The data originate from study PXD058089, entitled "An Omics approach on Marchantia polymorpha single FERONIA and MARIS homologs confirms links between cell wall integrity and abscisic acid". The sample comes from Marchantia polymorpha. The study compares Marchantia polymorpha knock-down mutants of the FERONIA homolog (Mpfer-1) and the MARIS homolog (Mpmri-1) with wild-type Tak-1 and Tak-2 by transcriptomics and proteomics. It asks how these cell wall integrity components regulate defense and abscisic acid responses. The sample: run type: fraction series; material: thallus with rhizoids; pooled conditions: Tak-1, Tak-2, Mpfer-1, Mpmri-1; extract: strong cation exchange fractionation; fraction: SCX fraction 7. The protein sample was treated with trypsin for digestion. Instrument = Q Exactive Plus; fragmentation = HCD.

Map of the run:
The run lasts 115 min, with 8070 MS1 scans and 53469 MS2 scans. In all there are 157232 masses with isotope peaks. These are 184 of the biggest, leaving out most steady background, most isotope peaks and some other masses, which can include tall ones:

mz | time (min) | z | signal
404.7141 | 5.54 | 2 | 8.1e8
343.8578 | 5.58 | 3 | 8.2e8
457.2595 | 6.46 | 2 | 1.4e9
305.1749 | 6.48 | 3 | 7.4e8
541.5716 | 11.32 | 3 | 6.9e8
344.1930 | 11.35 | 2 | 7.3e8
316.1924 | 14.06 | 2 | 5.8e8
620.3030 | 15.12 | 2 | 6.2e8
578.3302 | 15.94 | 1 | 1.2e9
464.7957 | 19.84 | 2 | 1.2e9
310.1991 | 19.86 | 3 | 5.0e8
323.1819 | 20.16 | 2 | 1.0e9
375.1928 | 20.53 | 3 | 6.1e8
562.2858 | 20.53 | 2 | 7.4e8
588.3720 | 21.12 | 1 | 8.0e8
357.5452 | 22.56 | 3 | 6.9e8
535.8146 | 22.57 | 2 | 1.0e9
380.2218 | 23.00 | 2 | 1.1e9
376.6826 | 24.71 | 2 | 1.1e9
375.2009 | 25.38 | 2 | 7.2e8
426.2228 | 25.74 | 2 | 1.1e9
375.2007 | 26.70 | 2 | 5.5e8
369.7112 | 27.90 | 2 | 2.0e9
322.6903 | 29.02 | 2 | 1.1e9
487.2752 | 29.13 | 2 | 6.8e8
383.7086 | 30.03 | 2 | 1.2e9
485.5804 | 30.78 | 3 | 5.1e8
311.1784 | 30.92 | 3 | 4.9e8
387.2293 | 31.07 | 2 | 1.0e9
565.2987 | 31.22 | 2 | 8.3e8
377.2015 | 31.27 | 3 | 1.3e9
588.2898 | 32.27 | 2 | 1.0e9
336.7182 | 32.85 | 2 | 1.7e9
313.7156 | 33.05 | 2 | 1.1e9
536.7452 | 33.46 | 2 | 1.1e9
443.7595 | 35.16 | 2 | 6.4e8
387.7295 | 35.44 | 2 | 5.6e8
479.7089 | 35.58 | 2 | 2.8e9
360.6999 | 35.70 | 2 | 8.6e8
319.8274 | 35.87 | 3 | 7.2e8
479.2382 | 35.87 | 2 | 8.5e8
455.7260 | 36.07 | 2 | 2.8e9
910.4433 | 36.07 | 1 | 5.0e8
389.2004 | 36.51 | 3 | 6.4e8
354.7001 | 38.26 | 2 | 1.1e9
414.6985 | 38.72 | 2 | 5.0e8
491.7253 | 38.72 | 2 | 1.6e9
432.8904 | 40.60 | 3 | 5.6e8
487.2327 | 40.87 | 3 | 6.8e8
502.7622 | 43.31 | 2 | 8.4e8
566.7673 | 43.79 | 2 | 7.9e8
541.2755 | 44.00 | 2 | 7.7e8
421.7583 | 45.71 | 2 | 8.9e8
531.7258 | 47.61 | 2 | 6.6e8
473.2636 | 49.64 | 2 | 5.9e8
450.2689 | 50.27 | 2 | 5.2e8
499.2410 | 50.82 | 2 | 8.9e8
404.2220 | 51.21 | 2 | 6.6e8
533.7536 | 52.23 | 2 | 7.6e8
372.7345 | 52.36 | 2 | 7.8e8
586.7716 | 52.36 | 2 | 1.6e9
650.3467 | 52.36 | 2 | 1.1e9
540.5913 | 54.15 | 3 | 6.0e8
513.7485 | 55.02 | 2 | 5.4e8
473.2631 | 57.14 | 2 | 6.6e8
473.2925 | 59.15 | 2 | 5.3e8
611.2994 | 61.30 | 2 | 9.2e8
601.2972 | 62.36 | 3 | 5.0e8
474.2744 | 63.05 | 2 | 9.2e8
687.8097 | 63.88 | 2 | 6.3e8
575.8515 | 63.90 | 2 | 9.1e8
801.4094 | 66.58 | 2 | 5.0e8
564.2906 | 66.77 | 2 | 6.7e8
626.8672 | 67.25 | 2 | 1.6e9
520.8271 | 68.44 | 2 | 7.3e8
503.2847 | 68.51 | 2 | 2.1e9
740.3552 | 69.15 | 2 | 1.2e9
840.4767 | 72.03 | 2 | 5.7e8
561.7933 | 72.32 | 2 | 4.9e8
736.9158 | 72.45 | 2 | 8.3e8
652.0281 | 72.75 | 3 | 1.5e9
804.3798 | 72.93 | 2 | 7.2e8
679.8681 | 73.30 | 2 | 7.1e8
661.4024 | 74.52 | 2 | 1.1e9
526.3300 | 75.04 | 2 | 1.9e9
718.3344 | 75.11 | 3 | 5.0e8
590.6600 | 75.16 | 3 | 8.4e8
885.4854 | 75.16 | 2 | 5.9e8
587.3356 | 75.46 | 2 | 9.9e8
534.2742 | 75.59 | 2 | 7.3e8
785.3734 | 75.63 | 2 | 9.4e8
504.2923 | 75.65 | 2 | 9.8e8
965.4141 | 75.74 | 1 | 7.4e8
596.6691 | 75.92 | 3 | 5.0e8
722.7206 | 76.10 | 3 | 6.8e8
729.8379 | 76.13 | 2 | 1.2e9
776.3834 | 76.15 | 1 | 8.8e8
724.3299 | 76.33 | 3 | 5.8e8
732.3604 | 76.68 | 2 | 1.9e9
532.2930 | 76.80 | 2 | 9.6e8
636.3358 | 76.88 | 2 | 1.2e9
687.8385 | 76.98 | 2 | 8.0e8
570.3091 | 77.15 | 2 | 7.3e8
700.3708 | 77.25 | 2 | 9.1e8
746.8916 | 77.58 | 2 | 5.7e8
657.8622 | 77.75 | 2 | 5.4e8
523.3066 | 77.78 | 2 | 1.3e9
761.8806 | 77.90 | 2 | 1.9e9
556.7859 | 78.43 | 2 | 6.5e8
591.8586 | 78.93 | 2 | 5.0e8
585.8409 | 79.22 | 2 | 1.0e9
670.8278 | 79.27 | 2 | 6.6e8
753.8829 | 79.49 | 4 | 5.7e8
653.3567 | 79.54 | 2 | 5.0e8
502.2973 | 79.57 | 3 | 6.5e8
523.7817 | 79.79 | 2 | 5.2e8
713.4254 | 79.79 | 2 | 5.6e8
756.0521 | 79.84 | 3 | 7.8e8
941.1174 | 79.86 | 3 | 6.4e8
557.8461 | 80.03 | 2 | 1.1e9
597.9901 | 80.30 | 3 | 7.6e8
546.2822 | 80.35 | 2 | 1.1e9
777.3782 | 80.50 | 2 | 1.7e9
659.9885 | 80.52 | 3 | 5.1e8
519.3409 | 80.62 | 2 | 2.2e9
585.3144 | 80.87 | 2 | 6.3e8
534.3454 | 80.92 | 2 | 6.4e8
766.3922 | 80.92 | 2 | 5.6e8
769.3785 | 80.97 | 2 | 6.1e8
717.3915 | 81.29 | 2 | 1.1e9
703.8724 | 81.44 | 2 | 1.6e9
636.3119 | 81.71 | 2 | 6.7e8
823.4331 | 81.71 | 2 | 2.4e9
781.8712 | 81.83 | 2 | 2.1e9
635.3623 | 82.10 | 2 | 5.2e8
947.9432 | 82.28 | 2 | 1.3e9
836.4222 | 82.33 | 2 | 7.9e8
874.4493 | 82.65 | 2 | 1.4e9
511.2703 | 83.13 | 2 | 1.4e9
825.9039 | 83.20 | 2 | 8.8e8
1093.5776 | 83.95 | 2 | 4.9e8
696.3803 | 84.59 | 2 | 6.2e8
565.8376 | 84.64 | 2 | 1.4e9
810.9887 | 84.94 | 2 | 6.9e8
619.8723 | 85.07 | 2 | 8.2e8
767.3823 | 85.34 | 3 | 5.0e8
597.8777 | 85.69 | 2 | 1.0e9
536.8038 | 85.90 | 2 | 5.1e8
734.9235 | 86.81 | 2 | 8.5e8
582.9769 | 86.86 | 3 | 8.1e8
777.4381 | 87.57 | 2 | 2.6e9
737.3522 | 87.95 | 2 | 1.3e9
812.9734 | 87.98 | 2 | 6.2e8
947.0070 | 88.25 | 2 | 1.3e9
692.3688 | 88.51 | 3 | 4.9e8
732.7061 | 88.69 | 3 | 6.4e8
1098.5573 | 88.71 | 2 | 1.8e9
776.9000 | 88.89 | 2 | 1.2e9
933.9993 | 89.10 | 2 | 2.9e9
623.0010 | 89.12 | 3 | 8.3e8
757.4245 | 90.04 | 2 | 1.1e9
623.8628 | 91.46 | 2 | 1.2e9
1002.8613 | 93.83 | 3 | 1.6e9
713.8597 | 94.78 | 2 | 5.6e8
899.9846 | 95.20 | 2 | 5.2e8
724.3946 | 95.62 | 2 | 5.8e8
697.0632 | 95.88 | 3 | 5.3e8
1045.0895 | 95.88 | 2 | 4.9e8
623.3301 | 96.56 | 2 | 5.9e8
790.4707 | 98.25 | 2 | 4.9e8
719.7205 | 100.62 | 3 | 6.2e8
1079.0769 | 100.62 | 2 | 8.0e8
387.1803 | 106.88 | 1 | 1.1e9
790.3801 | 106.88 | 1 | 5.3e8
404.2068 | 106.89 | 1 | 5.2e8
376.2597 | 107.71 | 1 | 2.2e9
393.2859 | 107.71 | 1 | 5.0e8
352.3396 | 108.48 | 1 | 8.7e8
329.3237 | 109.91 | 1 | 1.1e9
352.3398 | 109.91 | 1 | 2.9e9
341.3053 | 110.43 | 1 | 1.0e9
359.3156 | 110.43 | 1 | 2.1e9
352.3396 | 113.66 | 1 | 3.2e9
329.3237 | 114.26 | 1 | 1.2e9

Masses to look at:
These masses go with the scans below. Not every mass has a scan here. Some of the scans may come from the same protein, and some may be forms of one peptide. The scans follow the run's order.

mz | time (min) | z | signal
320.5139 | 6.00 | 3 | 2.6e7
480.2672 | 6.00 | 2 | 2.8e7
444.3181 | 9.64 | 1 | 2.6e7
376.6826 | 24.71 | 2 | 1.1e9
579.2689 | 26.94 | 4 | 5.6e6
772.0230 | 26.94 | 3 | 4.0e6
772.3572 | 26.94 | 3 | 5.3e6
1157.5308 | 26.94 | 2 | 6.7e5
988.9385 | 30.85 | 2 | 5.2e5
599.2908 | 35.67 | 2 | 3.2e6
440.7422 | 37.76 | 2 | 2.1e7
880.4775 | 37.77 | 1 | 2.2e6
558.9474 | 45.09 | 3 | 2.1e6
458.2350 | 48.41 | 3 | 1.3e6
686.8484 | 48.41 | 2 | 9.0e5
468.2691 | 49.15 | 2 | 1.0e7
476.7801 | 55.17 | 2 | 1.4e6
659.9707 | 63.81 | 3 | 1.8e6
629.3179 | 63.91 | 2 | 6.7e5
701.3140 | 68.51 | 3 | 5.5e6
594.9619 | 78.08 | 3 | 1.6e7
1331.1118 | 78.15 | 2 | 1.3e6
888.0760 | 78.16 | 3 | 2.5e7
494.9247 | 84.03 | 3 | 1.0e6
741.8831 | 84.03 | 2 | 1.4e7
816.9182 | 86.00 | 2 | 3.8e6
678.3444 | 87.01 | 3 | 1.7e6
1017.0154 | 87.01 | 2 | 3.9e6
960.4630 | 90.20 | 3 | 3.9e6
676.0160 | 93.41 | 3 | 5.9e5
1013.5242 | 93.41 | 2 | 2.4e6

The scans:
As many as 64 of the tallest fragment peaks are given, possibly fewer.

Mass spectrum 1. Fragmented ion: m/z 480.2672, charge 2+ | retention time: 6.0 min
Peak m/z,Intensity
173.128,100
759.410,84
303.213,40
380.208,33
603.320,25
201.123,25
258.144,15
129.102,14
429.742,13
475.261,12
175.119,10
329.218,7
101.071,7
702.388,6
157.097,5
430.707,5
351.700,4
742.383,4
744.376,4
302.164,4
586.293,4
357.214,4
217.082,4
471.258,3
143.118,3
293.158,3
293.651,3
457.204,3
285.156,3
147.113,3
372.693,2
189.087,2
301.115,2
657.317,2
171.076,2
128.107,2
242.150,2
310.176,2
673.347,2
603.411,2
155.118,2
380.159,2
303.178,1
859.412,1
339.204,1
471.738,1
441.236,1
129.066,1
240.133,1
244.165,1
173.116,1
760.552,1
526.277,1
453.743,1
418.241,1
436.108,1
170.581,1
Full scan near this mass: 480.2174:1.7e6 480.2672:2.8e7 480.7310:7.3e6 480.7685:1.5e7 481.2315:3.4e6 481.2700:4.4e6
Assignments: y1 +R (175.119); y2 +K (303.213); y3 +D (418.241); y4 +G (475.261); y5 +Q (603.320); y5++ (302.164); y6 +V (702.388); y6++ (351.700); y7 +G (759.410); y7++ (380.208); y8++ +V (429.742); b2 +TV (201.123); b3 +G (258.144); b4 +V (357.214); b7 +QGD (657.317); y5-NH3 (586.293); y5-H2O++ (293.158); y5-NH3++ (293.651); y7-NH3 (742.383); b3-H2O (240.133); b4-H2O (339.204); a2 (173.128); a4 (329.218); p-H2O++ (471.258); int. VG-CO (129.102); int. VG (157.097); int. GVQ (285.156); int. QGD (301.115); imm. Q (101.071)
Putative IDs: {"TVGVQGDKR": "99%"}
Protein: GMP synthase [glutamine-hydrolyzing] (AXG93_1200s1670, A0A176WLP6)

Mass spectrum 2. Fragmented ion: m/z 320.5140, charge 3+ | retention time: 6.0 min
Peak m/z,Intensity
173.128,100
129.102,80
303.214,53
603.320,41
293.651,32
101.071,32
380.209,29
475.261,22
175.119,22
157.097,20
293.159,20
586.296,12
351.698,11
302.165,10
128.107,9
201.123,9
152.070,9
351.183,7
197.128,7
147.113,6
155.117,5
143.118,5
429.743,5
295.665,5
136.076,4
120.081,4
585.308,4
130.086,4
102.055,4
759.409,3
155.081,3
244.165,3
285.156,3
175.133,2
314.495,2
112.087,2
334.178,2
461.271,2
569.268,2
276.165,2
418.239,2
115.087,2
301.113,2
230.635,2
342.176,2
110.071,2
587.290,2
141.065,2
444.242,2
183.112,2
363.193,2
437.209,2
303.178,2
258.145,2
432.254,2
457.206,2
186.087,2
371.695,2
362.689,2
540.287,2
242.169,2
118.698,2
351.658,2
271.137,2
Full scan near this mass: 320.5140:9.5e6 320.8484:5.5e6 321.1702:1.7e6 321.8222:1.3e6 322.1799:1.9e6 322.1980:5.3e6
The same neutral mass as scan 1, at another charge and at about the same time. The peaks in common include that scan's y3, y4, y5, y5++, y6++, y7, y7++ and y8++.
Assignments: y1 +R (175.119); y2 +K (303.214); y3 +D (418.239); y4 +G (475.261); y5 +Q (603.320); y5++ (302.165); y6++ +V (351.698); y7 +G (759.409); y7++ (380.209); y8++ +V (429.743); b2 +TV (201.123); b3 +G (258.145); y5-H2O (585.308); y5-NH3 (586.296); y5-H2O++ (293.159); y5-NH3++ (293.651); y7-NH3++ (371.695); b2-H2O (183.112); a2 (173.128); int. VG-CO (129.102); int. VG (157.097); int. QG (186.087); int. GVQ (285.156); int. QGD (301.113); int. GVQG (342.176); imm. Q (101.071); imm. R-NH3 (112.087)
Putative IDs: {"TVGVQGDKR": "99%"}
Protein: GMP synthase [glutamine-hydrolyzing] (AXG93_1200s1670, A0A176WLP6)

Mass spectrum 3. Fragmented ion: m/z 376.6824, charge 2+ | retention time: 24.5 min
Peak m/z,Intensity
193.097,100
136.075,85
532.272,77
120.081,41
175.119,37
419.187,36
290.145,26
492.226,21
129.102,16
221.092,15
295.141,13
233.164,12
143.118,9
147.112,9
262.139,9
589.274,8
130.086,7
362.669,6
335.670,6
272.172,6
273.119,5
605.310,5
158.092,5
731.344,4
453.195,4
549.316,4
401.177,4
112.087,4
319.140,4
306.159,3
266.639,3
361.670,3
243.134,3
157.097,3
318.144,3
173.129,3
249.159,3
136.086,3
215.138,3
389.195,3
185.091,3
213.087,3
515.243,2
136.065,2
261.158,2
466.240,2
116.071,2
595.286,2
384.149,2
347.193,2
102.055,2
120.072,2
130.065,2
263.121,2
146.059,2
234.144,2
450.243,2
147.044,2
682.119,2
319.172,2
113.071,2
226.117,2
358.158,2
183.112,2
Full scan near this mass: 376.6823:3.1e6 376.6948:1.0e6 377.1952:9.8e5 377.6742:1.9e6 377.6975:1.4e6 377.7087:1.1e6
Assignments: none
Putative IDs: none found

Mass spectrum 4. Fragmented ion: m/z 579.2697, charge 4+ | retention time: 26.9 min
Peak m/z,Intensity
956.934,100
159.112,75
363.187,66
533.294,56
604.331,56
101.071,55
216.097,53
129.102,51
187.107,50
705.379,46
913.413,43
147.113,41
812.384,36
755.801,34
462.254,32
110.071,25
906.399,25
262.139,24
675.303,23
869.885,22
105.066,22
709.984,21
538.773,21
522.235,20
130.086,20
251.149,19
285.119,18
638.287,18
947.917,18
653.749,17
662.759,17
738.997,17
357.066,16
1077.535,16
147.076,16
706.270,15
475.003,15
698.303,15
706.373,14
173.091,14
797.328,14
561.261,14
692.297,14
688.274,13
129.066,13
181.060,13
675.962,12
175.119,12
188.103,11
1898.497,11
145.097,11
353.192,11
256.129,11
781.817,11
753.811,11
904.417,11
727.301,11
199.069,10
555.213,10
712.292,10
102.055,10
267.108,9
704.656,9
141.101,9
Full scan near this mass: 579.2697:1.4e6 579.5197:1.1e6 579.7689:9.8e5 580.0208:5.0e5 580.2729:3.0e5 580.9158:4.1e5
Assignments: y1 +K (147.113); y2 +D (262.139); y3 +T (363.187); y4 +V (462.254); y5 +A (533.294); y6 +A (604.331); y7 +T (705.379); y7++ (353.192); y11 (1077.535); y16++ (812.384); y18++ +SD (913.413); y19++ +S (956.934); y19+++ (638.287); y21+++ +SQ (709.984); y22+++ +S (738.997); b2 +VS (187.107); b15++ (755.801); y1-H2O (129.102); y1-NH3 (130.086); y3-H2O++ (173.091); y18-H2O++ (904.417); y19-H2O++ (947.917); b3-H2O (256.129); a2 (159.112); int. SQ-CO (188.103); int. SQ (216.097); imm. Q (101.071); imm. E (102.055); imm. H (110.071)
Putative IDs: {"VSSQSSDSANHHSGEVTAAVTDK": "99%"}
Protein: PWWP domain-containing protein (AXG93_3309s1480, A0A176W5S8)

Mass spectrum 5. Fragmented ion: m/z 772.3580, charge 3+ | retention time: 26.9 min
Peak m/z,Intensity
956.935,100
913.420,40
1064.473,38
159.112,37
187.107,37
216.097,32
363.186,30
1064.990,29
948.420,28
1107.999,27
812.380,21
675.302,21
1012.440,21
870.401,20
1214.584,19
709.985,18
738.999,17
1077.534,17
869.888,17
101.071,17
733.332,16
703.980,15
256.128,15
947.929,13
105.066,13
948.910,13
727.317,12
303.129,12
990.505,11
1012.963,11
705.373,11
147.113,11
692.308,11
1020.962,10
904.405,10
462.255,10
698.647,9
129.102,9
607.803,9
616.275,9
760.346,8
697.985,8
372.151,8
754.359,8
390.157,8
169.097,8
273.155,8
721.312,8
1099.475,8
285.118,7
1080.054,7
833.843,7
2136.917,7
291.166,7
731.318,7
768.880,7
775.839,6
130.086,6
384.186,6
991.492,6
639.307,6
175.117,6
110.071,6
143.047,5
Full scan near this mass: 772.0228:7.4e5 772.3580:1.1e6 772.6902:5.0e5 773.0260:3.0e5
Assignments: y1 +K (147.113); y3 +TD (363.186); y4 +V (462.255); y7 +TAA (705.373); y10 +GEV (990.505); y11 +S (1077.534); y12 +H (1214.584); y12++ (607.803); y15++ +ANH (768.880); y16++ +S (812.380); y17++ +D (869.888); y18++ +S (913.420); y19++ +S (956.935); y20++ +Q (1020.962); y21++ +S (1064.473); y21+++ (709.985); y22++ +S (1107.999); y22+++ (738.999); b2 +VS (187.107); y1-H2O (129.102); y1-NH3 (130.086); y15-NH3++ (760.346); y18-H2O++ (904.405); y19-H2O++ (947.929); y19-NH3++ (948.420); y20-NH3++ (1012.440); y22-NH3++ (1099.475); b2-H2O (169.097); b3-H2O (256.128); b4-H2O (384.186); a2 (159.112); int. SQ (216.097); int. SSQ-H2O (285.118); int. SSQ (303.129); imm. Q (101.071); imm. H (110.071)
Putative IDs: {"VSSQSSDSANHHSGEVTAAVTDK isolated at M+1": "99%"}
Protein: PWWP domain-containing protein (AXG93_3309s1480, A0A176W5S8)

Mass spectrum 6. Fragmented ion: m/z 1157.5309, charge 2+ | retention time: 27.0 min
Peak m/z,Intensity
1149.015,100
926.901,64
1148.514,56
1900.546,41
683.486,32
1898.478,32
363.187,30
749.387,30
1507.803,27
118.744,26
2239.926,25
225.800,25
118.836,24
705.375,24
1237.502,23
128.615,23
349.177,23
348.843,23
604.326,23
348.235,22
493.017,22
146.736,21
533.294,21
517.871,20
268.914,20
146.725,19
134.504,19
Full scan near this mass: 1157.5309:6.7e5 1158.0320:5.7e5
Same neutral mass as scan 4, in a different charge state and at about the same time. Recurring here: that scan's y3, y5, y6 and y7.
Assignments: y3 +TDK (363.187); y5 +AV (533.294); y6 +A (604.326); y7 +T (705.375); b12 (1237.502); b19++ (926.901); p-H2O++ (1148.514); p-NH3++ (1149.015)
Putative IDs: {"VSSQSSDSANHHSGEVTAAVTDK": "90%"}
Protein: PWWP domain-containing protein (AXG93_3309s1480, A0A176W5S8)

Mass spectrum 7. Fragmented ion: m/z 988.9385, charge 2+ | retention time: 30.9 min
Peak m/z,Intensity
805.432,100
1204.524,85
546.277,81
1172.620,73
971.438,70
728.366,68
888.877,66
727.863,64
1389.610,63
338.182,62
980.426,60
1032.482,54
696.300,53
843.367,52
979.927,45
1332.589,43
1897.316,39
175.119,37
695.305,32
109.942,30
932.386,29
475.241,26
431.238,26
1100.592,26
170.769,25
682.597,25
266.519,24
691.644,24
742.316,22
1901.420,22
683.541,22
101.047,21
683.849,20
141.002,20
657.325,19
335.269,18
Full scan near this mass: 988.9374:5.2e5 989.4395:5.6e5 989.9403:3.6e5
Assignments: y1 +R (175.119); y2 +Y (338.182); y3 +H (475.241); y4 +A (546.277); y9 (1032.482); y11 +GD (1204.524); y13 +GA (1332.589); y14 +G (1389.610); y14++ (695.305); y19++ (888.877); y20++ +S (932.386); p-H2O++ (979.927); p-NH3++ (980.426)
Putative IDs: {"ISGGGSEGGAGDTNAAEAHYR": "99%"}
Protein: TmcB/TmcC TPR repeats domain-containing protein (AXG93_2035s1770, A0A176VQX5)

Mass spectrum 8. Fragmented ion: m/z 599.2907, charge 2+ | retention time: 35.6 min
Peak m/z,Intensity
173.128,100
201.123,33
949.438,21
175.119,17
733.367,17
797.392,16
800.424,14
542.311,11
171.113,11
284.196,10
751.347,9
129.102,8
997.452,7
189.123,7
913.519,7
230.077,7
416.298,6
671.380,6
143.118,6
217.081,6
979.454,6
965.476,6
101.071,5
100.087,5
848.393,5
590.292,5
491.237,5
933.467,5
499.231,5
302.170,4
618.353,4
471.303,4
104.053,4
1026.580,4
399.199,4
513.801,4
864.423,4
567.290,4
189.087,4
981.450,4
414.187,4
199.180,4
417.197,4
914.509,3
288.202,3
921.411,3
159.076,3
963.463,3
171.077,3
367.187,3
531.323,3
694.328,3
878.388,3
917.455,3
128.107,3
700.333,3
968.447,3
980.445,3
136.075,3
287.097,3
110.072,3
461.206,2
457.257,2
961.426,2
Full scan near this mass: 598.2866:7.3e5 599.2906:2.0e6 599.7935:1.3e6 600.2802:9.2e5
Assignments: none
Putative IDs: unidentified

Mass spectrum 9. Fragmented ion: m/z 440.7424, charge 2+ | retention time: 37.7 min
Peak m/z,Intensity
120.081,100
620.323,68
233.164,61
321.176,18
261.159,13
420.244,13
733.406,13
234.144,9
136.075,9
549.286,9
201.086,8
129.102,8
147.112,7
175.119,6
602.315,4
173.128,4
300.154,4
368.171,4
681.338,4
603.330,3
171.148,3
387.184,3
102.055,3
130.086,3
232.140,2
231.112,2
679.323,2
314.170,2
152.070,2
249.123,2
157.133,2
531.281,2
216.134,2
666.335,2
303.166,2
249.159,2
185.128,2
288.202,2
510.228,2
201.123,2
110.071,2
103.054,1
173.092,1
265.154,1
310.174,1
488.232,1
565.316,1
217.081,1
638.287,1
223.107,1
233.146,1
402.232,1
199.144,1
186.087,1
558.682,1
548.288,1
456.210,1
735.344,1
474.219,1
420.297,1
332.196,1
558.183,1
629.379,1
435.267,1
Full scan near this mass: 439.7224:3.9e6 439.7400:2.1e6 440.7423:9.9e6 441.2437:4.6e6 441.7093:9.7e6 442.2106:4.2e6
Assignments: y1 +K (147.112); y2 +S (234.144); y3 +S (321.176); y4 +V (420.244); y5 +E (549.286); y6 +A (620.323); y7 +L (733.406); b2 +FL (261.159); b3 +A (332.196); y1-H2O (129.102); y1-NH3 (130.086); y2-H2O (216.134); y3-H2O (303.166); y4-H2O (402.232); y5-H2O (531.281); y6-H2O (602.315); a2 (233.164); int. LA-CO (157.133); int. AE-CO (173.092); int. LA (185.128); int. AE (201.086); int. AEV (300.154); int. LAE (314.170); int. AEVS (387.184); imm. E (102.055); imm. F (120.081)
Putative IDs: {"FLAEVSSK": "99%"}
Protein: GMP synthase [glutamine-hydrolyzing] (AXG93_1200s1670, A0A176WLP6)

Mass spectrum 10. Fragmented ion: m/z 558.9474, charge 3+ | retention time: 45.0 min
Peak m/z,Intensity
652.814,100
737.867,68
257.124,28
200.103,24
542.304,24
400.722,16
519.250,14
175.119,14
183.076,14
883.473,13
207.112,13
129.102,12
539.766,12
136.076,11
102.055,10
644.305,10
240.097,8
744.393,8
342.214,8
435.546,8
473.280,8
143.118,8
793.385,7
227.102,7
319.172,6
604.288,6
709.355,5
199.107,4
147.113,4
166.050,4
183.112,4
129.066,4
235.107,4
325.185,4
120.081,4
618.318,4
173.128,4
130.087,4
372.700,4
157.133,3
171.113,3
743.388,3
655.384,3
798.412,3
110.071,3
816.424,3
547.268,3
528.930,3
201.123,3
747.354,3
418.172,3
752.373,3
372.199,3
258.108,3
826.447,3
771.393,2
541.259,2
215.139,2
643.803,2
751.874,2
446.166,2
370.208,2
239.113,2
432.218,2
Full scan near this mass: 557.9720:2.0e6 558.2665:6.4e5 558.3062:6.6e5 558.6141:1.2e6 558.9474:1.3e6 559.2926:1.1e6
Assignments: y1 +R (175.119); y3 +GS (319.172); y7++ (400.722); y9++ +YD (539.766); y10++ +E (604.288); y11++ +P (652.814); y12++ +L (709.355); y13++ +G (737.867); b2 +AQ (200.103); b3 +G (257.124); b4 +L (370.208); y11-H2O++ (643.803); y11-NH3++ (644.305); y14-NH3++ (793.385); b2-NH3 (183.076); b3-H2O (239.113); b3-NH3 (240.097); a4 (342.214); int. GL-CO (143.118); int. GL (171.113); int. PE-CO (199.107); int. PE (227.102); imm. E (102.055); imm. Y (136.076)
Putative IDs: {"AQGLPEYDRPVEGSR isolated at M+1": "99%"}
Protein: ABC transporter domain-containing protein (AXG93_763s1240, A0A176WPQ0)

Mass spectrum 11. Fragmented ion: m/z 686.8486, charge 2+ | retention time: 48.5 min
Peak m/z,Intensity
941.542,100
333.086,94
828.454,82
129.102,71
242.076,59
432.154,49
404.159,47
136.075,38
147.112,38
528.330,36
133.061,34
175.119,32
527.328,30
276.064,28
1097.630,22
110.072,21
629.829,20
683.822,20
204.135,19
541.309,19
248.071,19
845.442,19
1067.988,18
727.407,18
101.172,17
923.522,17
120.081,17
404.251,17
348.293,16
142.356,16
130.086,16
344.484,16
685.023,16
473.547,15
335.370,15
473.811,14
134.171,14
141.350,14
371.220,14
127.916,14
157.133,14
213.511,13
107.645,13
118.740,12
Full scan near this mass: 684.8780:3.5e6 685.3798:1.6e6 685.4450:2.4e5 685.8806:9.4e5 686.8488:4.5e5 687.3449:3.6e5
Assignments: y1 +K (147.112); y2 +G (204.135); y4 +TV (404.251); y5 +H (541.309); y7 +SV (727.407); y8 +T (828.454); y9 +L (941.542); y11 +GV (1097.630); b2 +DC(+57.02) (276.064); b3 +G (333.086); b4 +V (432.154); y1-H2O (129.102); y1-NH3 (130.086); y9-H2O (923.522); a2 (248.071); a4 (404.159); imm. H (110.072)
Putative IDs: {"DC(+57.02)GVLTSVHTVGK": "99%"}
Protein: PWWP domain-containing protein (AXG93_3309s1480, A0A176W5S8)

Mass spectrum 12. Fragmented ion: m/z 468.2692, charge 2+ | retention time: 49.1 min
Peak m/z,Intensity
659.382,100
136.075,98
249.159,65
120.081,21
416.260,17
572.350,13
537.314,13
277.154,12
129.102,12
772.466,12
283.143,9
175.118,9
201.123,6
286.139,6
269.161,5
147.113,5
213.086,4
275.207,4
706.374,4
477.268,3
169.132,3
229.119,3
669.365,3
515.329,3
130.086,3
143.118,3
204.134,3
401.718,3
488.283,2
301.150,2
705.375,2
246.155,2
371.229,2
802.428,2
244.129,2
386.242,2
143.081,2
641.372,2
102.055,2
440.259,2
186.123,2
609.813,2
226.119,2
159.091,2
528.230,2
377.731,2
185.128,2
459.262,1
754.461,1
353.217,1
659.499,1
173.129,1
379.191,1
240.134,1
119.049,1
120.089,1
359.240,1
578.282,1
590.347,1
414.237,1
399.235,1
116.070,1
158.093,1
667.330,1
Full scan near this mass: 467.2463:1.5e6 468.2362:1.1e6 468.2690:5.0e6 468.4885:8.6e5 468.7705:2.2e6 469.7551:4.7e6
Assignments: y1 +R (175.118); y2 +A (246.155); y3 +I (359.240); y4 +G (416.260); y5 +V (515.329); y6 +G (572.350); y7 +S (659.382); y8 +L (772.466); b2 +YL (277.154); y1-NH3 (158.093); y4-NH3 (399.235); y7-H2O (641.372); y8-H2O (754.461); y8-H2O++ (377.731); a2 (249.159); p-H2O++ (459.262); int. LS-CO (173.129); int. IA (185.128); int. LS (201.123); int. SGV-H2O (226.119); int. SGV (244.129); int. SGVG (301.150); imm. Y (136.075)
Putative IDs: {"YLSGVGIAR": "99%"}
Protein: Band 7 domain-containing protein (AXG93_2528s1050, A0A176WNL3)

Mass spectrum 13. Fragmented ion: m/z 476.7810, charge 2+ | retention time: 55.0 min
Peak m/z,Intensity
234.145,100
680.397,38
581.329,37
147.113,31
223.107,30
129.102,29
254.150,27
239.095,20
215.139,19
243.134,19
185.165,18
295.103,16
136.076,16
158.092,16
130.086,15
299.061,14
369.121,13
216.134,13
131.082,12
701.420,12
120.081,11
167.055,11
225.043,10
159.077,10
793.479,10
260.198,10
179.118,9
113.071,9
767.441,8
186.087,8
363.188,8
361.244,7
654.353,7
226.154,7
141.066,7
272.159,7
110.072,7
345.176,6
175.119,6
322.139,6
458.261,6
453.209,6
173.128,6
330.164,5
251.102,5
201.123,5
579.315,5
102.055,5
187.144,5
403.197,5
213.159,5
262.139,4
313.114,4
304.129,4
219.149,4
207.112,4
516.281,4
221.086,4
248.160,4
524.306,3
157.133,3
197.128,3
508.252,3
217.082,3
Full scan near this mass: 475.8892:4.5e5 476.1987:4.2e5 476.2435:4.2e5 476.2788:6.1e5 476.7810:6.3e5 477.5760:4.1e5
Assignments: none
Putative IDs: unidentified

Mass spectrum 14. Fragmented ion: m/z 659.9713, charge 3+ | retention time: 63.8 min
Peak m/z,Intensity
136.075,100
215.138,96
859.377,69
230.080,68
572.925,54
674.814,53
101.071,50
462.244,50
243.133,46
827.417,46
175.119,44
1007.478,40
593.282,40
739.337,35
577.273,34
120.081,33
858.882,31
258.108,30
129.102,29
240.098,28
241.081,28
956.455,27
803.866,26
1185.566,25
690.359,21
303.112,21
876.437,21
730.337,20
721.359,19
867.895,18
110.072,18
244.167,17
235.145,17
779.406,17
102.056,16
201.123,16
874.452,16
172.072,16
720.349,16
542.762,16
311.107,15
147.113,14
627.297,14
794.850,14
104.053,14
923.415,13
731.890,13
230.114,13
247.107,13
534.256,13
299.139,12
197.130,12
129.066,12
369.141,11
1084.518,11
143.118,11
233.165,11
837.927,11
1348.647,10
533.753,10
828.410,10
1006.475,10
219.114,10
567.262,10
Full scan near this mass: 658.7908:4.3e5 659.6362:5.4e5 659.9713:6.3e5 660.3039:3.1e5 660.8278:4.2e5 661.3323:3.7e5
Assignments: y1 +R (175.119); y3 +WT (462.244); y4 +D (577.273); y5 +I (690.359); y6 +H (827.417); y7 +E (956.455); y8 +Q (1084.518); y8++ (542.762); y9 +T (1185.566); y9++ (593.282); y10 +Y (1348.647); y10++ (674.814); y11++ +E (739.337); y12++ +E (803.866); y13++ +Q (867.895); b2 +LE (243.133); y8-H2O++ (533.753); y8-NH3++ (534.256); y11-H2O++ (730.337); y12-H2O++ (794.850); y13-H2O++ (858.882); y13-NH3++ (859.377); y14-H2O++ (923.415); a2 (215.138); int. TQ (230.114); int. EQ-H2O (240.098); int. EQ (258.108); imm. Q (101.071); imm. E (102.056); imm. H (110.072); imm. Y (136.075)
Putative IDs: {"LEQEEYTQEHIDWTR isolated at M+1": "99%"}
Protein: Myosin motor domain-containing protein (Mp_3g23480, A0AAF6B3Z5)

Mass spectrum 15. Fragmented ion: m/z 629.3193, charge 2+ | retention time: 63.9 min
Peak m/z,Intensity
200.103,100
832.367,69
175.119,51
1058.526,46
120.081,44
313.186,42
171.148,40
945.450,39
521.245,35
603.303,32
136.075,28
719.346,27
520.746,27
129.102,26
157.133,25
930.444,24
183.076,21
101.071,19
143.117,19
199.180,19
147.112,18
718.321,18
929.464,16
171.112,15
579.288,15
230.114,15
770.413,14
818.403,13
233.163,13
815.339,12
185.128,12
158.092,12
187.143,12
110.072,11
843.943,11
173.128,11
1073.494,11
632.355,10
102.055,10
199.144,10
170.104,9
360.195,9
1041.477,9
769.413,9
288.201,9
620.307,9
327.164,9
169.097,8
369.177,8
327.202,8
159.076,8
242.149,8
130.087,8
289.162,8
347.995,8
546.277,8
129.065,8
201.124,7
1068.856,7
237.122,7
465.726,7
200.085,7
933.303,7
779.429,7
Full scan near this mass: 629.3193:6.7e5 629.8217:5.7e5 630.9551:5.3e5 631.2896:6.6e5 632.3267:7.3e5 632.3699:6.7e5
Assignments: y1 +R (175.119); y3 +GG (289.162); y4 +A (360.195); y5 +W (546.277); y6 +G (603.303); y7 +N(+0.98) (718.321); y8 +N (832.367); y9 +L (945.450); y10 +L (1058.526); b2 +AQ (200.103); b3 +L (313.186); y1-NH3 (158.092); y8-NH3 (815.339); b2-NH3 (183.076); p-H2O++ (620.307); int. AG (129.065); int. QL (242.149); imm. Q (101.071)
Putative IDs: {"AQLLNN(+0.98)GWAGGR": "99%"}
Protein: ABC transporter domain-containing protein (AXG93_763s1240, A0A176WPQ0)

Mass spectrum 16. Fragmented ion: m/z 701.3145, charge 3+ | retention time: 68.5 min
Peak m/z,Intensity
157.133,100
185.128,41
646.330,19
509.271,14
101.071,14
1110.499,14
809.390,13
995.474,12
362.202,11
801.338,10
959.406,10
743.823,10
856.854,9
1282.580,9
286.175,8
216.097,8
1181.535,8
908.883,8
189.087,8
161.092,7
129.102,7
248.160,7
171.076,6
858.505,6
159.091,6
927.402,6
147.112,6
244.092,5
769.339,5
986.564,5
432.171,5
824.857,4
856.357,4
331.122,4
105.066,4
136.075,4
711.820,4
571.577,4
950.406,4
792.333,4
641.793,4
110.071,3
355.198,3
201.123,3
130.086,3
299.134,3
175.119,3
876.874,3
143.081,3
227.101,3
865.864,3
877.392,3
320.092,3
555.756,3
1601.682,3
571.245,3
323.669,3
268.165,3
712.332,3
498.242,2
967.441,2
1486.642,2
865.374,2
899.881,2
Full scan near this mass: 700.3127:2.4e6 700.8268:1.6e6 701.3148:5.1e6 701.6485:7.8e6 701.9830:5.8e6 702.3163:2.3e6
Assignments: y1 +K (147.112); y2 +T (248.160); y3 +N (362.202); y4 +F (509.271); y5 +H (646.330); y5++ (323.669); y6 +Y (809.390); y7 +W (995.474); y7++ (498.242); y8 +D (1110.499); y8++ (555.756); y9 +A (1181.535); y10 +T (1282.580); y10++ (641.793); y12 +GM(+15.99) (1486.642); y12++ (743.823); y13++ +D (801.338); y14++ +Q (865.374); y15++ +S (908.883); y16++ +T (959.406); b2 +AI (185.128); b3 +T (286.175); y1-H2O (129.102); y1-NH3 (130.086); y12-CH4SO++ (711.820); y13-CH4SO++ (769.339); y13-H2O++ (792.333); y14-H2O++ (856.357); y14-NH3++ (856.854); y15-H2O++ (899.881); y16-CH4SO++ (927.402); y16-H2O++ (950.406); b3-H2O (268.165); b4-H2O (355.198); a2 (157.133); int. TS-CO (161.092); int. TS-H2O (171.076); int. TS (189.087); int. SQ (216.097); int. QD (244.092); int. DGM(+15.99) (320.092); int. SQD (331.122); int. TSQD (432.171); imm. Q (101.071); imm. H (110.071); imm. Y (136.075); imm. W (159.091)
Putative IDs: {"AITSQDGM(+15.99)TADWYHFNTK": "99%"}
Protein: GMP synthase [glutamine-hydrolyzing] (AXG93_1200s1670, A0A176WLP6)

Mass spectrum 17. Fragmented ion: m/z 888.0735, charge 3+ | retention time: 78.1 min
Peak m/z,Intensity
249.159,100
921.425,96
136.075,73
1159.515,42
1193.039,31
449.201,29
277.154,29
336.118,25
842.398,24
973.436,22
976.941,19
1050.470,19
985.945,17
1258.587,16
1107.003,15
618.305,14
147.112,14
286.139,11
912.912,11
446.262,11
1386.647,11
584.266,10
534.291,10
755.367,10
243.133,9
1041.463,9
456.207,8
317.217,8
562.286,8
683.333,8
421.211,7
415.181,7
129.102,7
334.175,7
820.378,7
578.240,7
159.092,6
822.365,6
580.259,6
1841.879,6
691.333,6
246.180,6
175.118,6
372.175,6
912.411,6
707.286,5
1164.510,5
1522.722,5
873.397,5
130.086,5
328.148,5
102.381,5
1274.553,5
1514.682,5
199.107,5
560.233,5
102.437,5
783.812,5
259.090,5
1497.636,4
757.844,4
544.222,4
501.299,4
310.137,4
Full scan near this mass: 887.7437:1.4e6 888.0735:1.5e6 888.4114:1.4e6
Assignments: y1 +K (147.112); y2 +V (246.180); y3 +A (317.217); y4 +E (446.262); y6 +GD (618.305); y7 +H (755.367); y8 +S (842.398); y9 +M (973.436); y10 +W (1159.515); y10++ (580.259); y11 +V (1258.587); y12 +Q (1386.647); y13 +Q (1514.682); y13++ (757.844); y14++ +E (822.365); y16++ +PT (921.425); y17++ +E (985.945); y18++ +E (1050.470); y19++ +L (1107.003); y20++ +D (1164.510); y21++ +G (1193.039); y22++ +Y (1274.553); b2 +LY (277.154); b3 +G (334.175); b4 +D (449.201); b5 +L (562.286); b6 +E (691.333); b7 +E (820.378); y1-H2O (129.102); y1-NH3 (130.086); y16-H2O++ (912.411); y16-NH3++ (912.912); y17-H2O++ (976.941); y18-H2O++ (1041.463); a2 (249.159); a5 (534.291); int. PT (199.107); int. LE (243.133); int. EE (259.090); int. GDL (286.139); int. EPT-H2O (310.137); int. EPT (328.148); int. YGD (336.118); int. LEE (372.175); int. GDLE (415.181); int. PTEQ (456.207); int. PTEQQ (584.266); int. PTEQQV (683.333); imm. Y (136.075); imm. W (159.092)
Putative IDs: {"LYGDLEEPTEQQVWMSHGDEAVK isolated at M+1": "99%"}
Protein: GMP synthase [glutamine-hydrolyzing] (AXG93_1200s1670, A0A176WLP6)

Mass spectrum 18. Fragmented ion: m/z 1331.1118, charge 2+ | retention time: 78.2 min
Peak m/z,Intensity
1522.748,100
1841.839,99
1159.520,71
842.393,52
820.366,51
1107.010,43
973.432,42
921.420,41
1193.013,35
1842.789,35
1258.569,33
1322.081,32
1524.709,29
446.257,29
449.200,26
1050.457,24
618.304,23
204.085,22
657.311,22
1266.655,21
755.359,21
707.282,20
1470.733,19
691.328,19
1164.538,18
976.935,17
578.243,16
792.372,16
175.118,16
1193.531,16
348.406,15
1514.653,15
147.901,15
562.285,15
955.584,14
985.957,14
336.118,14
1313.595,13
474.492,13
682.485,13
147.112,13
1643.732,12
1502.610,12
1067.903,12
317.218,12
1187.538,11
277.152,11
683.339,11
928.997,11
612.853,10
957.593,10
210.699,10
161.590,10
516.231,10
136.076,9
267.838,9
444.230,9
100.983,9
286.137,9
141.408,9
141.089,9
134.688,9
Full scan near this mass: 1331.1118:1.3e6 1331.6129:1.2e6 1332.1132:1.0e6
Assignments: y1 +K (147.112); y3 +AV (317.218); y4 +E (446.257); y6 +GD (618.304); y7 +H (755.359); y8 +S (842.393); y9 +M (973.432); y10 +W (1159.520); y11 +V (1258.569); y14 +EQQ (1643.732); y16 +PT (1841.839); y16++ (921.420); y17++ +E (985.957); y18++ +E (1050.457); y19++ +L (1107.010); y20++ +D (1164.538); y21++ +G (1193.013); b2 +LY (277.152); b4 +GD (449.200); b5 +L (562.285); b6 +E (691.328); b7 +E (820.366); y17-H2O++ (976.935); a7 (792.372); p-H2O++ (1322.081); int. GDL (286.137); int. YGD (336.118); imm. Y (136.076)
Putative IDs: {"LYGDLEEPTEQQVWMSHGDEAVK": "99%"}
Protein: GMP synthase [glutamine-hydrolyzing] (AXG93_1200s1670, A0A176WLP6)

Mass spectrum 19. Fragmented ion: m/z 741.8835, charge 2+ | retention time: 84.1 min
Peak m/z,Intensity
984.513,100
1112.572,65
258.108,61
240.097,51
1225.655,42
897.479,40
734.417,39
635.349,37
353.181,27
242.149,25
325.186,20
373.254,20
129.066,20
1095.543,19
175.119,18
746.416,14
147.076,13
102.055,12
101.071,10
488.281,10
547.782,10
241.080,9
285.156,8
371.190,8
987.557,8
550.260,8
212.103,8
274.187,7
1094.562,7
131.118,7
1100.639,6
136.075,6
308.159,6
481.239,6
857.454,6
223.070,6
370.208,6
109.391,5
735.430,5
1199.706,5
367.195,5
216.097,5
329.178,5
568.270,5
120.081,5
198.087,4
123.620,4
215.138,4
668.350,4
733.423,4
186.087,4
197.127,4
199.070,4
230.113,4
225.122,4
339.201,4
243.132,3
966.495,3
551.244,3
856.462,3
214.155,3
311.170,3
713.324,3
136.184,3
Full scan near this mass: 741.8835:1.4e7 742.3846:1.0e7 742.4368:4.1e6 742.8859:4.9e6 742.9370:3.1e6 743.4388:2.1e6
Assignments: y1 +R (175.119); y2 +V (274.187); y3 +V (373.254); y4 +D (488.281); y5 +F (635.349); y6 +V (734.417); y7 +Y (897.479); y8 +S (984.513); y9 +Q (1112.572); y10 +I (1225.655); b2 +EQ (258.108); b3 +I (371.190); y8-H2O (966.495); y9-H2O (1094.562); y9-NH3 (1095.543); y9-H2O++ (547.782); y11-H2O++ (668.350); b2-H2O (240.097); b2-NH3 (241.080); b3-H2O (353.181); b4-H2O (481.239); b5-H2O (568.270); a1 (102.055); a2 (230.113); int. QS-H2O (198.087); int. QI-CO (214.155); int. QS (216.097); int. QI (242.149); int. IQS-H2O (311.170); int. IQS (329.178); int. QIQ (370.208); imm. Q (101.071); imm. F (120.081); imm. Y (136.075)
Putative IDs: {"EQIQSYVFDVVR": "99%"}
Protein: Band 7 domain-containing protein (AXG93_2528s1050, A0A176WNL3)

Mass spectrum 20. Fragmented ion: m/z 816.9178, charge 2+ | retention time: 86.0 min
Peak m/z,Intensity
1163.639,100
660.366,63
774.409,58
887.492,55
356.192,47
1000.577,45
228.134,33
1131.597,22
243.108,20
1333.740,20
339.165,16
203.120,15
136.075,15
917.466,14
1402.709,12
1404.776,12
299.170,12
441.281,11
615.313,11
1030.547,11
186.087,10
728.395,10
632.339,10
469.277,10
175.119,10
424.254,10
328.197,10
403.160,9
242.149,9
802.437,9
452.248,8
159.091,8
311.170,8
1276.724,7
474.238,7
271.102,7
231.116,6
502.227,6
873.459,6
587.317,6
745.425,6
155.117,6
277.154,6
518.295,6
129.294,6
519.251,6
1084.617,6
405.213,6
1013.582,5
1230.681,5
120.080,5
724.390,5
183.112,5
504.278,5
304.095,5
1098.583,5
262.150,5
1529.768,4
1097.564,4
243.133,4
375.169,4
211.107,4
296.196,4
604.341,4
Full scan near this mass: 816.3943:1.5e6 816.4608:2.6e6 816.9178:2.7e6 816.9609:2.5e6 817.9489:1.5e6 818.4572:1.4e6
Assignments: y1 +R (175.119); y4 +DTL (504.278); y7 +NAL (802.437); y8 +D (917.466); y9 +L (1030.547); y10 +T (1131.597); y11 +V (1230.681); y13 +GD (1402.709); b2 +VM (231.116); b4 +GD (403.160); b5 +V (502.227); a2 (203.120); a4 (375.169); a5 (474.238)
Putative IDs: {"VMGDVTLDNALDTLR": "90%"}
Protein: GMP synthase [glutamine-hydrolyzing] (AXG93_1200s1670, A0A176WLP6)
Probable co-eluting peptide: INAGIYLLNPSTLSR (2+, m/z 816.46): b2 (228.134); y2 (262.150); b3 (299.170); b4 (356.192); b5 (469.277); b6 (632.339); y6 (660.366); b7 (745.425); y7 (774.409); y8 (887.492); y9 (1000.577); y10 (1163.639); y11 (1276.724); y12 (1333.740); y13 (1404.776)

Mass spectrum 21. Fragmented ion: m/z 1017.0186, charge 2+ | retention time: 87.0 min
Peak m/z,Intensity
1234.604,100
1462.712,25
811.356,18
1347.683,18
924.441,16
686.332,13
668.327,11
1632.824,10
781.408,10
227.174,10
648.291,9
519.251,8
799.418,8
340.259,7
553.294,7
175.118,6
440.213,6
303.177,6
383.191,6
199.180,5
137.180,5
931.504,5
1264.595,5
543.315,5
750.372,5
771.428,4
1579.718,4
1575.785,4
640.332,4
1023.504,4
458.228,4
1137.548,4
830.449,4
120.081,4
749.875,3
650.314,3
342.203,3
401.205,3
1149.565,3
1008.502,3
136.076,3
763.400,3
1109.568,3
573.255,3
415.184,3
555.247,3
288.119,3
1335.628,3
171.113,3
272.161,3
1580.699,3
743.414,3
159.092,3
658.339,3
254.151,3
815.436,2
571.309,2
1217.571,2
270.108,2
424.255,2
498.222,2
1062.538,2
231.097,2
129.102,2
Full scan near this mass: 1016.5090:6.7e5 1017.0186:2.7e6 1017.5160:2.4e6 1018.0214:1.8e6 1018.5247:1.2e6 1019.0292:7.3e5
Assignments: y1 +R (175.118); y2 +Q (303.177); y4 +SE (519.251); y5 +E (648.291); y6 +Y (811.356); y7 +I (924.441); y8 +V (1023.504); y9 +N (1137.548); y10 +P (1234.604); y11 +L (1347.683); y12 +D (1462.712); y13 +L (1575.785); y14 +G (1632.824); b2 +LG (171.113); b3 +T (272.161); b4 +E (401.205); b5 +G (458.228); b6 +L (571.309); b7 +D (686.332); b8 +L (799.418); b11 +PNV (1109.568); y10-NH3 (1217.571); b3-H2O (254.151); b4-H2O (383.191); b5-H2O (440.213); b6-H2O (553.294); b7-H2O (668.327); b8-H2O (781.408); a6 (543.315); a7 (658.339); a8 (771.428); p-NH3++ (1008.502); int. TE (231.097); int. GTE-H2O (270.108); int. GTE (288.119); int. LDL (342.203); int. EGLD (415.184); int. LPNV (424.255); imm. Y (136.076)
Putative IDs: {"LGTEGLDLPNVIYESEQR": "90%"}
Protein: Uncharacterized protein (AXG93_4368s2260, A0A176W0P5)

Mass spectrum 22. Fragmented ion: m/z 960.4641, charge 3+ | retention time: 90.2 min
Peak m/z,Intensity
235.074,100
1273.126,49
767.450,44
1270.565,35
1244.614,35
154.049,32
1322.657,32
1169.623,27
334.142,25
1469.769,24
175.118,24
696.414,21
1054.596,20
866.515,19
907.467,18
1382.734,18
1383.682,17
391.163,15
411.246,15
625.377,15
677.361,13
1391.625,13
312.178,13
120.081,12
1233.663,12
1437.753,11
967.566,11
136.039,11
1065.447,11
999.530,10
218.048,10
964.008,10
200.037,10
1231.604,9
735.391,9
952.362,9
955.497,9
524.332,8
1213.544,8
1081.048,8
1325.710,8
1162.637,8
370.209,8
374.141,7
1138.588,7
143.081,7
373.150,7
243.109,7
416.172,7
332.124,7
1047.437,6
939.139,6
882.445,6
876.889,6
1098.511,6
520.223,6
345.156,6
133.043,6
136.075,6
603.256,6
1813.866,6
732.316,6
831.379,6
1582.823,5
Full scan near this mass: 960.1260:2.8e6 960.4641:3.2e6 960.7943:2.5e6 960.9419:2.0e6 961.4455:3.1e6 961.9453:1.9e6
Assignments: y1 +R (175.118); y2 +H (312.178); y3 +V (411.246); y4 +I (524.332); y5 +T (625.377); y6 +A (696.414); y7 +A (767.450); y8 +V (866.515); y9 +T (967.566); y10 +S (1054.596); y11 +D (1169.623); y13 +GV (1325.710); y14 +G (1382.734); y15 +S (1469.769); y15++ (735.391); y16 +L (1582.823); y18++ +C(+57.02)A (907.467); y19++ +I (964.008); y20++ +A (999.530); y21++ +Y (1081.048); y22++ +D (1138.588); y24++ +PD (1244.614); y25++ +G (1273.126); y26++ +V (1322.657); b2 +SM(+15.99) (235.074); b3 +V (334.142); b4 +G (391.163); b9 (952.362); b10 +I (1065.447); y19-NH3++ (955.497); b4-H2O (373.150); b10-H2O (1047.437); int. AA (143.081); int. AIC(+57.02) (345.156); imm. C(cam) (133.043); imm. Y (136.075)
Putative IDs: {"SM(+15.99)VGPDDYAIC(+57.02)ALSGGVDSTVAATIVHR isolated at M+1": "99%"}
Protein: GMP synthase [glutamine-hydrolyzing] (AXG93_1200s1670, A0A176WLP6)

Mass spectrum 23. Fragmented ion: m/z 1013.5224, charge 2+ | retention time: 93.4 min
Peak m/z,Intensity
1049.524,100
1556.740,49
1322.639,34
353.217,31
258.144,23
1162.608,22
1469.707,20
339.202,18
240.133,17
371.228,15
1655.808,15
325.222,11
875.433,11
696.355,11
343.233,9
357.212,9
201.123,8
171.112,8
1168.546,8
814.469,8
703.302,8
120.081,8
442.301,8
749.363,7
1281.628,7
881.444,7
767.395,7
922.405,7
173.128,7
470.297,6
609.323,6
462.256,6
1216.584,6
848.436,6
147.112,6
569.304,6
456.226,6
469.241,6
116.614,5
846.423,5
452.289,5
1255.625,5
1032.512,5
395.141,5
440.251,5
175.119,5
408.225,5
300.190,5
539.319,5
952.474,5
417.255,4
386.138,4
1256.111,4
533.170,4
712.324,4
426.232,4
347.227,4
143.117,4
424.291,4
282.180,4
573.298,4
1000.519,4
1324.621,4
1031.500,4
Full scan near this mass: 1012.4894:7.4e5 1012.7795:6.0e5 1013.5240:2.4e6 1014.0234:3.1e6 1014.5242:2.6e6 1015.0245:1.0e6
Assignments: y1 +K (147.112); y3 +SI (347.227); y4 +D (462.256); y5 +F (609.323); y6 +S (696.355); y7 +A (767.395); y9 +AN (952.474); y10 +P (1049.524); y11 +L (1162.608); y12 +C(+57.02) (1322.639); y13 +F (1469.707); y14 +S (1556.740); y15 +V (1655.808); b2 +GL (171.112); b3 +S (258.144); b4 +I (371.228); b5 +V (470.297); y11-NH3++ (573.298); b3-H2O (240.133); b4-H2O (353.217); b5-H2O (452.289); b6-H2O (539.319); b8-H2O (846.423); a2 (143.117); a4 (343.233); a5 (442.301); int. LS-CO (173.128); int. LS (201.123); int. LPA (282.180); int. SIV (300.190); int. SFC(+57.02) (395.141); imm. F (120.081)
Putative IDs: {"GLSIVSFC(+57.02)LPANASFDSIK": "99%"}
Protein: GMP synthase [glutamine-hydrolyzing] (AXG93_1200s1670, A0A176WLP6)

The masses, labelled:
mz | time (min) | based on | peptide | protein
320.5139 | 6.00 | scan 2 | TVGVQGDKR | GMP synthase [glutamine-hydrolyzing] (A0A176WLP6)
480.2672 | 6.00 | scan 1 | TVGVQGDKR | GMP synthase [glutamine-hydrolyzing] (A0A176WLP6)
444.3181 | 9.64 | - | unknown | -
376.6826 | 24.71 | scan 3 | unknown | -
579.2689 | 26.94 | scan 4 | VSSQSSDSANHHSGEVTAAVTDK | PWWP domain-containing protein (A0A176W5S8)
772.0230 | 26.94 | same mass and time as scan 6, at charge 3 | VSSQSSDSANHHSGEVTAAVTDK | PWWP domain-containing protein (A0A176W5S8)
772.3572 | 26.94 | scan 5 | VSSQSSDSANHHSGEVTAAVTDK isolated at M+1 | PWWP domain-containing protein (A0A176W5S8)
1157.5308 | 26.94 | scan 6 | VSSQSSDSANHHSGEVTAAVTDK | PWWP domain-containing protein (A0A176W5S8)
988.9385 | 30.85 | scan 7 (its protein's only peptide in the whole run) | ISGGGSEGGAGDTNAAEAHYR | TmcB/TmcC TPR repeats domain-containing protein (A0A176VQX5) (rests on one peptide)
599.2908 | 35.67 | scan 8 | unknown | -
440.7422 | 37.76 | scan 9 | FLAEVSSK | GMP synthase [glutamine-hydrolyzing] (A0A176WLP6)
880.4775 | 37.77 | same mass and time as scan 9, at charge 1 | FLAEVSSK | GMP synthase [glutamine-hydrolyzing] (A0A176WLP6)
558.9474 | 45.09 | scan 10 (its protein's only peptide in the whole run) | AQGLPEYDRPVEGSR isolated at M+1 | ABC transporter domain-containing protein (A0A176WPQ0) (rests on one peptide)
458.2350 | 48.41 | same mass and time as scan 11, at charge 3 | DC(+57.02)GVLTSVHTVGK | PWWP domain-containing protein (A0A176W5S8)
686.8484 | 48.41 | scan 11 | DC(+57.02)GVLTSVHTVGK | PWWP domain-containing protein (A0A176W5S8)
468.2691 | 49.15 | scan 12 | YLSGVGIAR | Band 7 domain-containing protein (A0A176WNL3)
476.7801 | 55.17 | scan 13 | unknown | -
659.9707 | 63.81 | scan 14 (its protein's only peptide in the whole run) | LEQEEYTQEHIDWTR isolated at M+1 | Myosin motor domain-containing protein (A0AAF6B3Z5) (rests on one peptide)
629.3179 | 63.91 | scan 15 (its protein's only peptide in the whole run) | AQLLNN(+0.98)GWAGGR | ABC transporter domain-containing protein (A0A176WPQ0) (rests on one peptide)
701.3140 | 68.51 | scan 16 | AITSQDGM(+15.99)TADWYHFNTK | GMP synthase [glutamine-hydrolyzing] (A0A176WLP6)
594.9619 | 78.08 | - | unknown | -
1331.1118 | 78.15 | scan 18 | LYGDLEEPTEQQVWMSHGDEAVK | GMP synthase [glutamine-hydrolyzing] (A0A176WLP6)
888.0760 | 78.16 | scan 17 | LYGDLEEPTEQQVWMSHGDEAVK isolated at M+1 | GMP synthase [glutamine-hydrolyzing] (A0A176WLP6)
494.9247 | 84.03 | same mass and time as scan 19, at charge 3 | EQIQSYVFDVVR | Band 7 domain-containing protein (A0A176WNL3)
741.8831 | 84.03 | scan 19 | EQIQSYVFDVVR | Band 7 domain-containing protein (A0A176WNL3)
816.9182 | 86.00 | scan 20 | VMGDVTLDNALDTLR | GMP synthase [glutamine-hydrolyzing] (A0A176WLP6)
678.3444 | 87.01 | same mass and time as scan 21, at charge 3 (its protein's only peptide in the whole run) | LGTEGLDLPNVIYESEQR | Uncharacterized protein (A0A176W0P5) (rests on one peptide)
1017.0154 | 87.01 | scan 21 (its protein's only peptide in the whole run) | LGTEGLDLPNVIYESEQR | Uncharacterized protein (A0A176W0P5) (rests on one peptide)
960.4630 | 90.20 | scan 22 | SM(+15.99)VGPDDYAIC(+57.02)ALSGGVDSTVAATIVHR isolated at M+1 | GMP synthase [glutamine-hydrolyzing] (A0A176WLP6)
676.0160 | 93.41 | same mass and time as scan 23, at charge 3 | GLSIVSFC(+57.02)LPANASFDSIK | GMP synthase [glutamine-hydrolyzing] (A0A176WLP6)
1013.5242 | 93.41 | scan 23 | GLSIVSFC(+57.02)LPANASFDSIK | GMP synthase [glutamine-hydrolyzing] (A0A176WLP6)

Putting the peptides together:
- Scans 1, 2, 9, 16, 17, 18, 20, 22 and 23: 7 peptides of GMP synthase [glutamine-hydrolyzing] (AXG93_1200s1670, A0A176WLP6). These scans cover residues 35-53, 132-154, 228-255, 426-440, 471-479 and 489-514 of its 540 residues.
- Scans 4, 5, 6 and 11: 2 peptides of PWWP domain-containing protein (AXG93_3309s1480, A0A176W5S8). These scans cover residues 228-250 and 797-809 of its 918 residues.
- Scans 10 and 15: 2 peptides of ABC transporter domain-containing protein (AXG93_763s1240, A0A176WPQ0). These scans cover residues 274-288 and 297-308 of its 331 residues.
- Scans 12 and 19: 2 peptides of Band 7 domain-containing protein (AXG93_2528s1050, A0A176WNL3). These scans cover residues 93-104 and 195-203 of its 291 residues.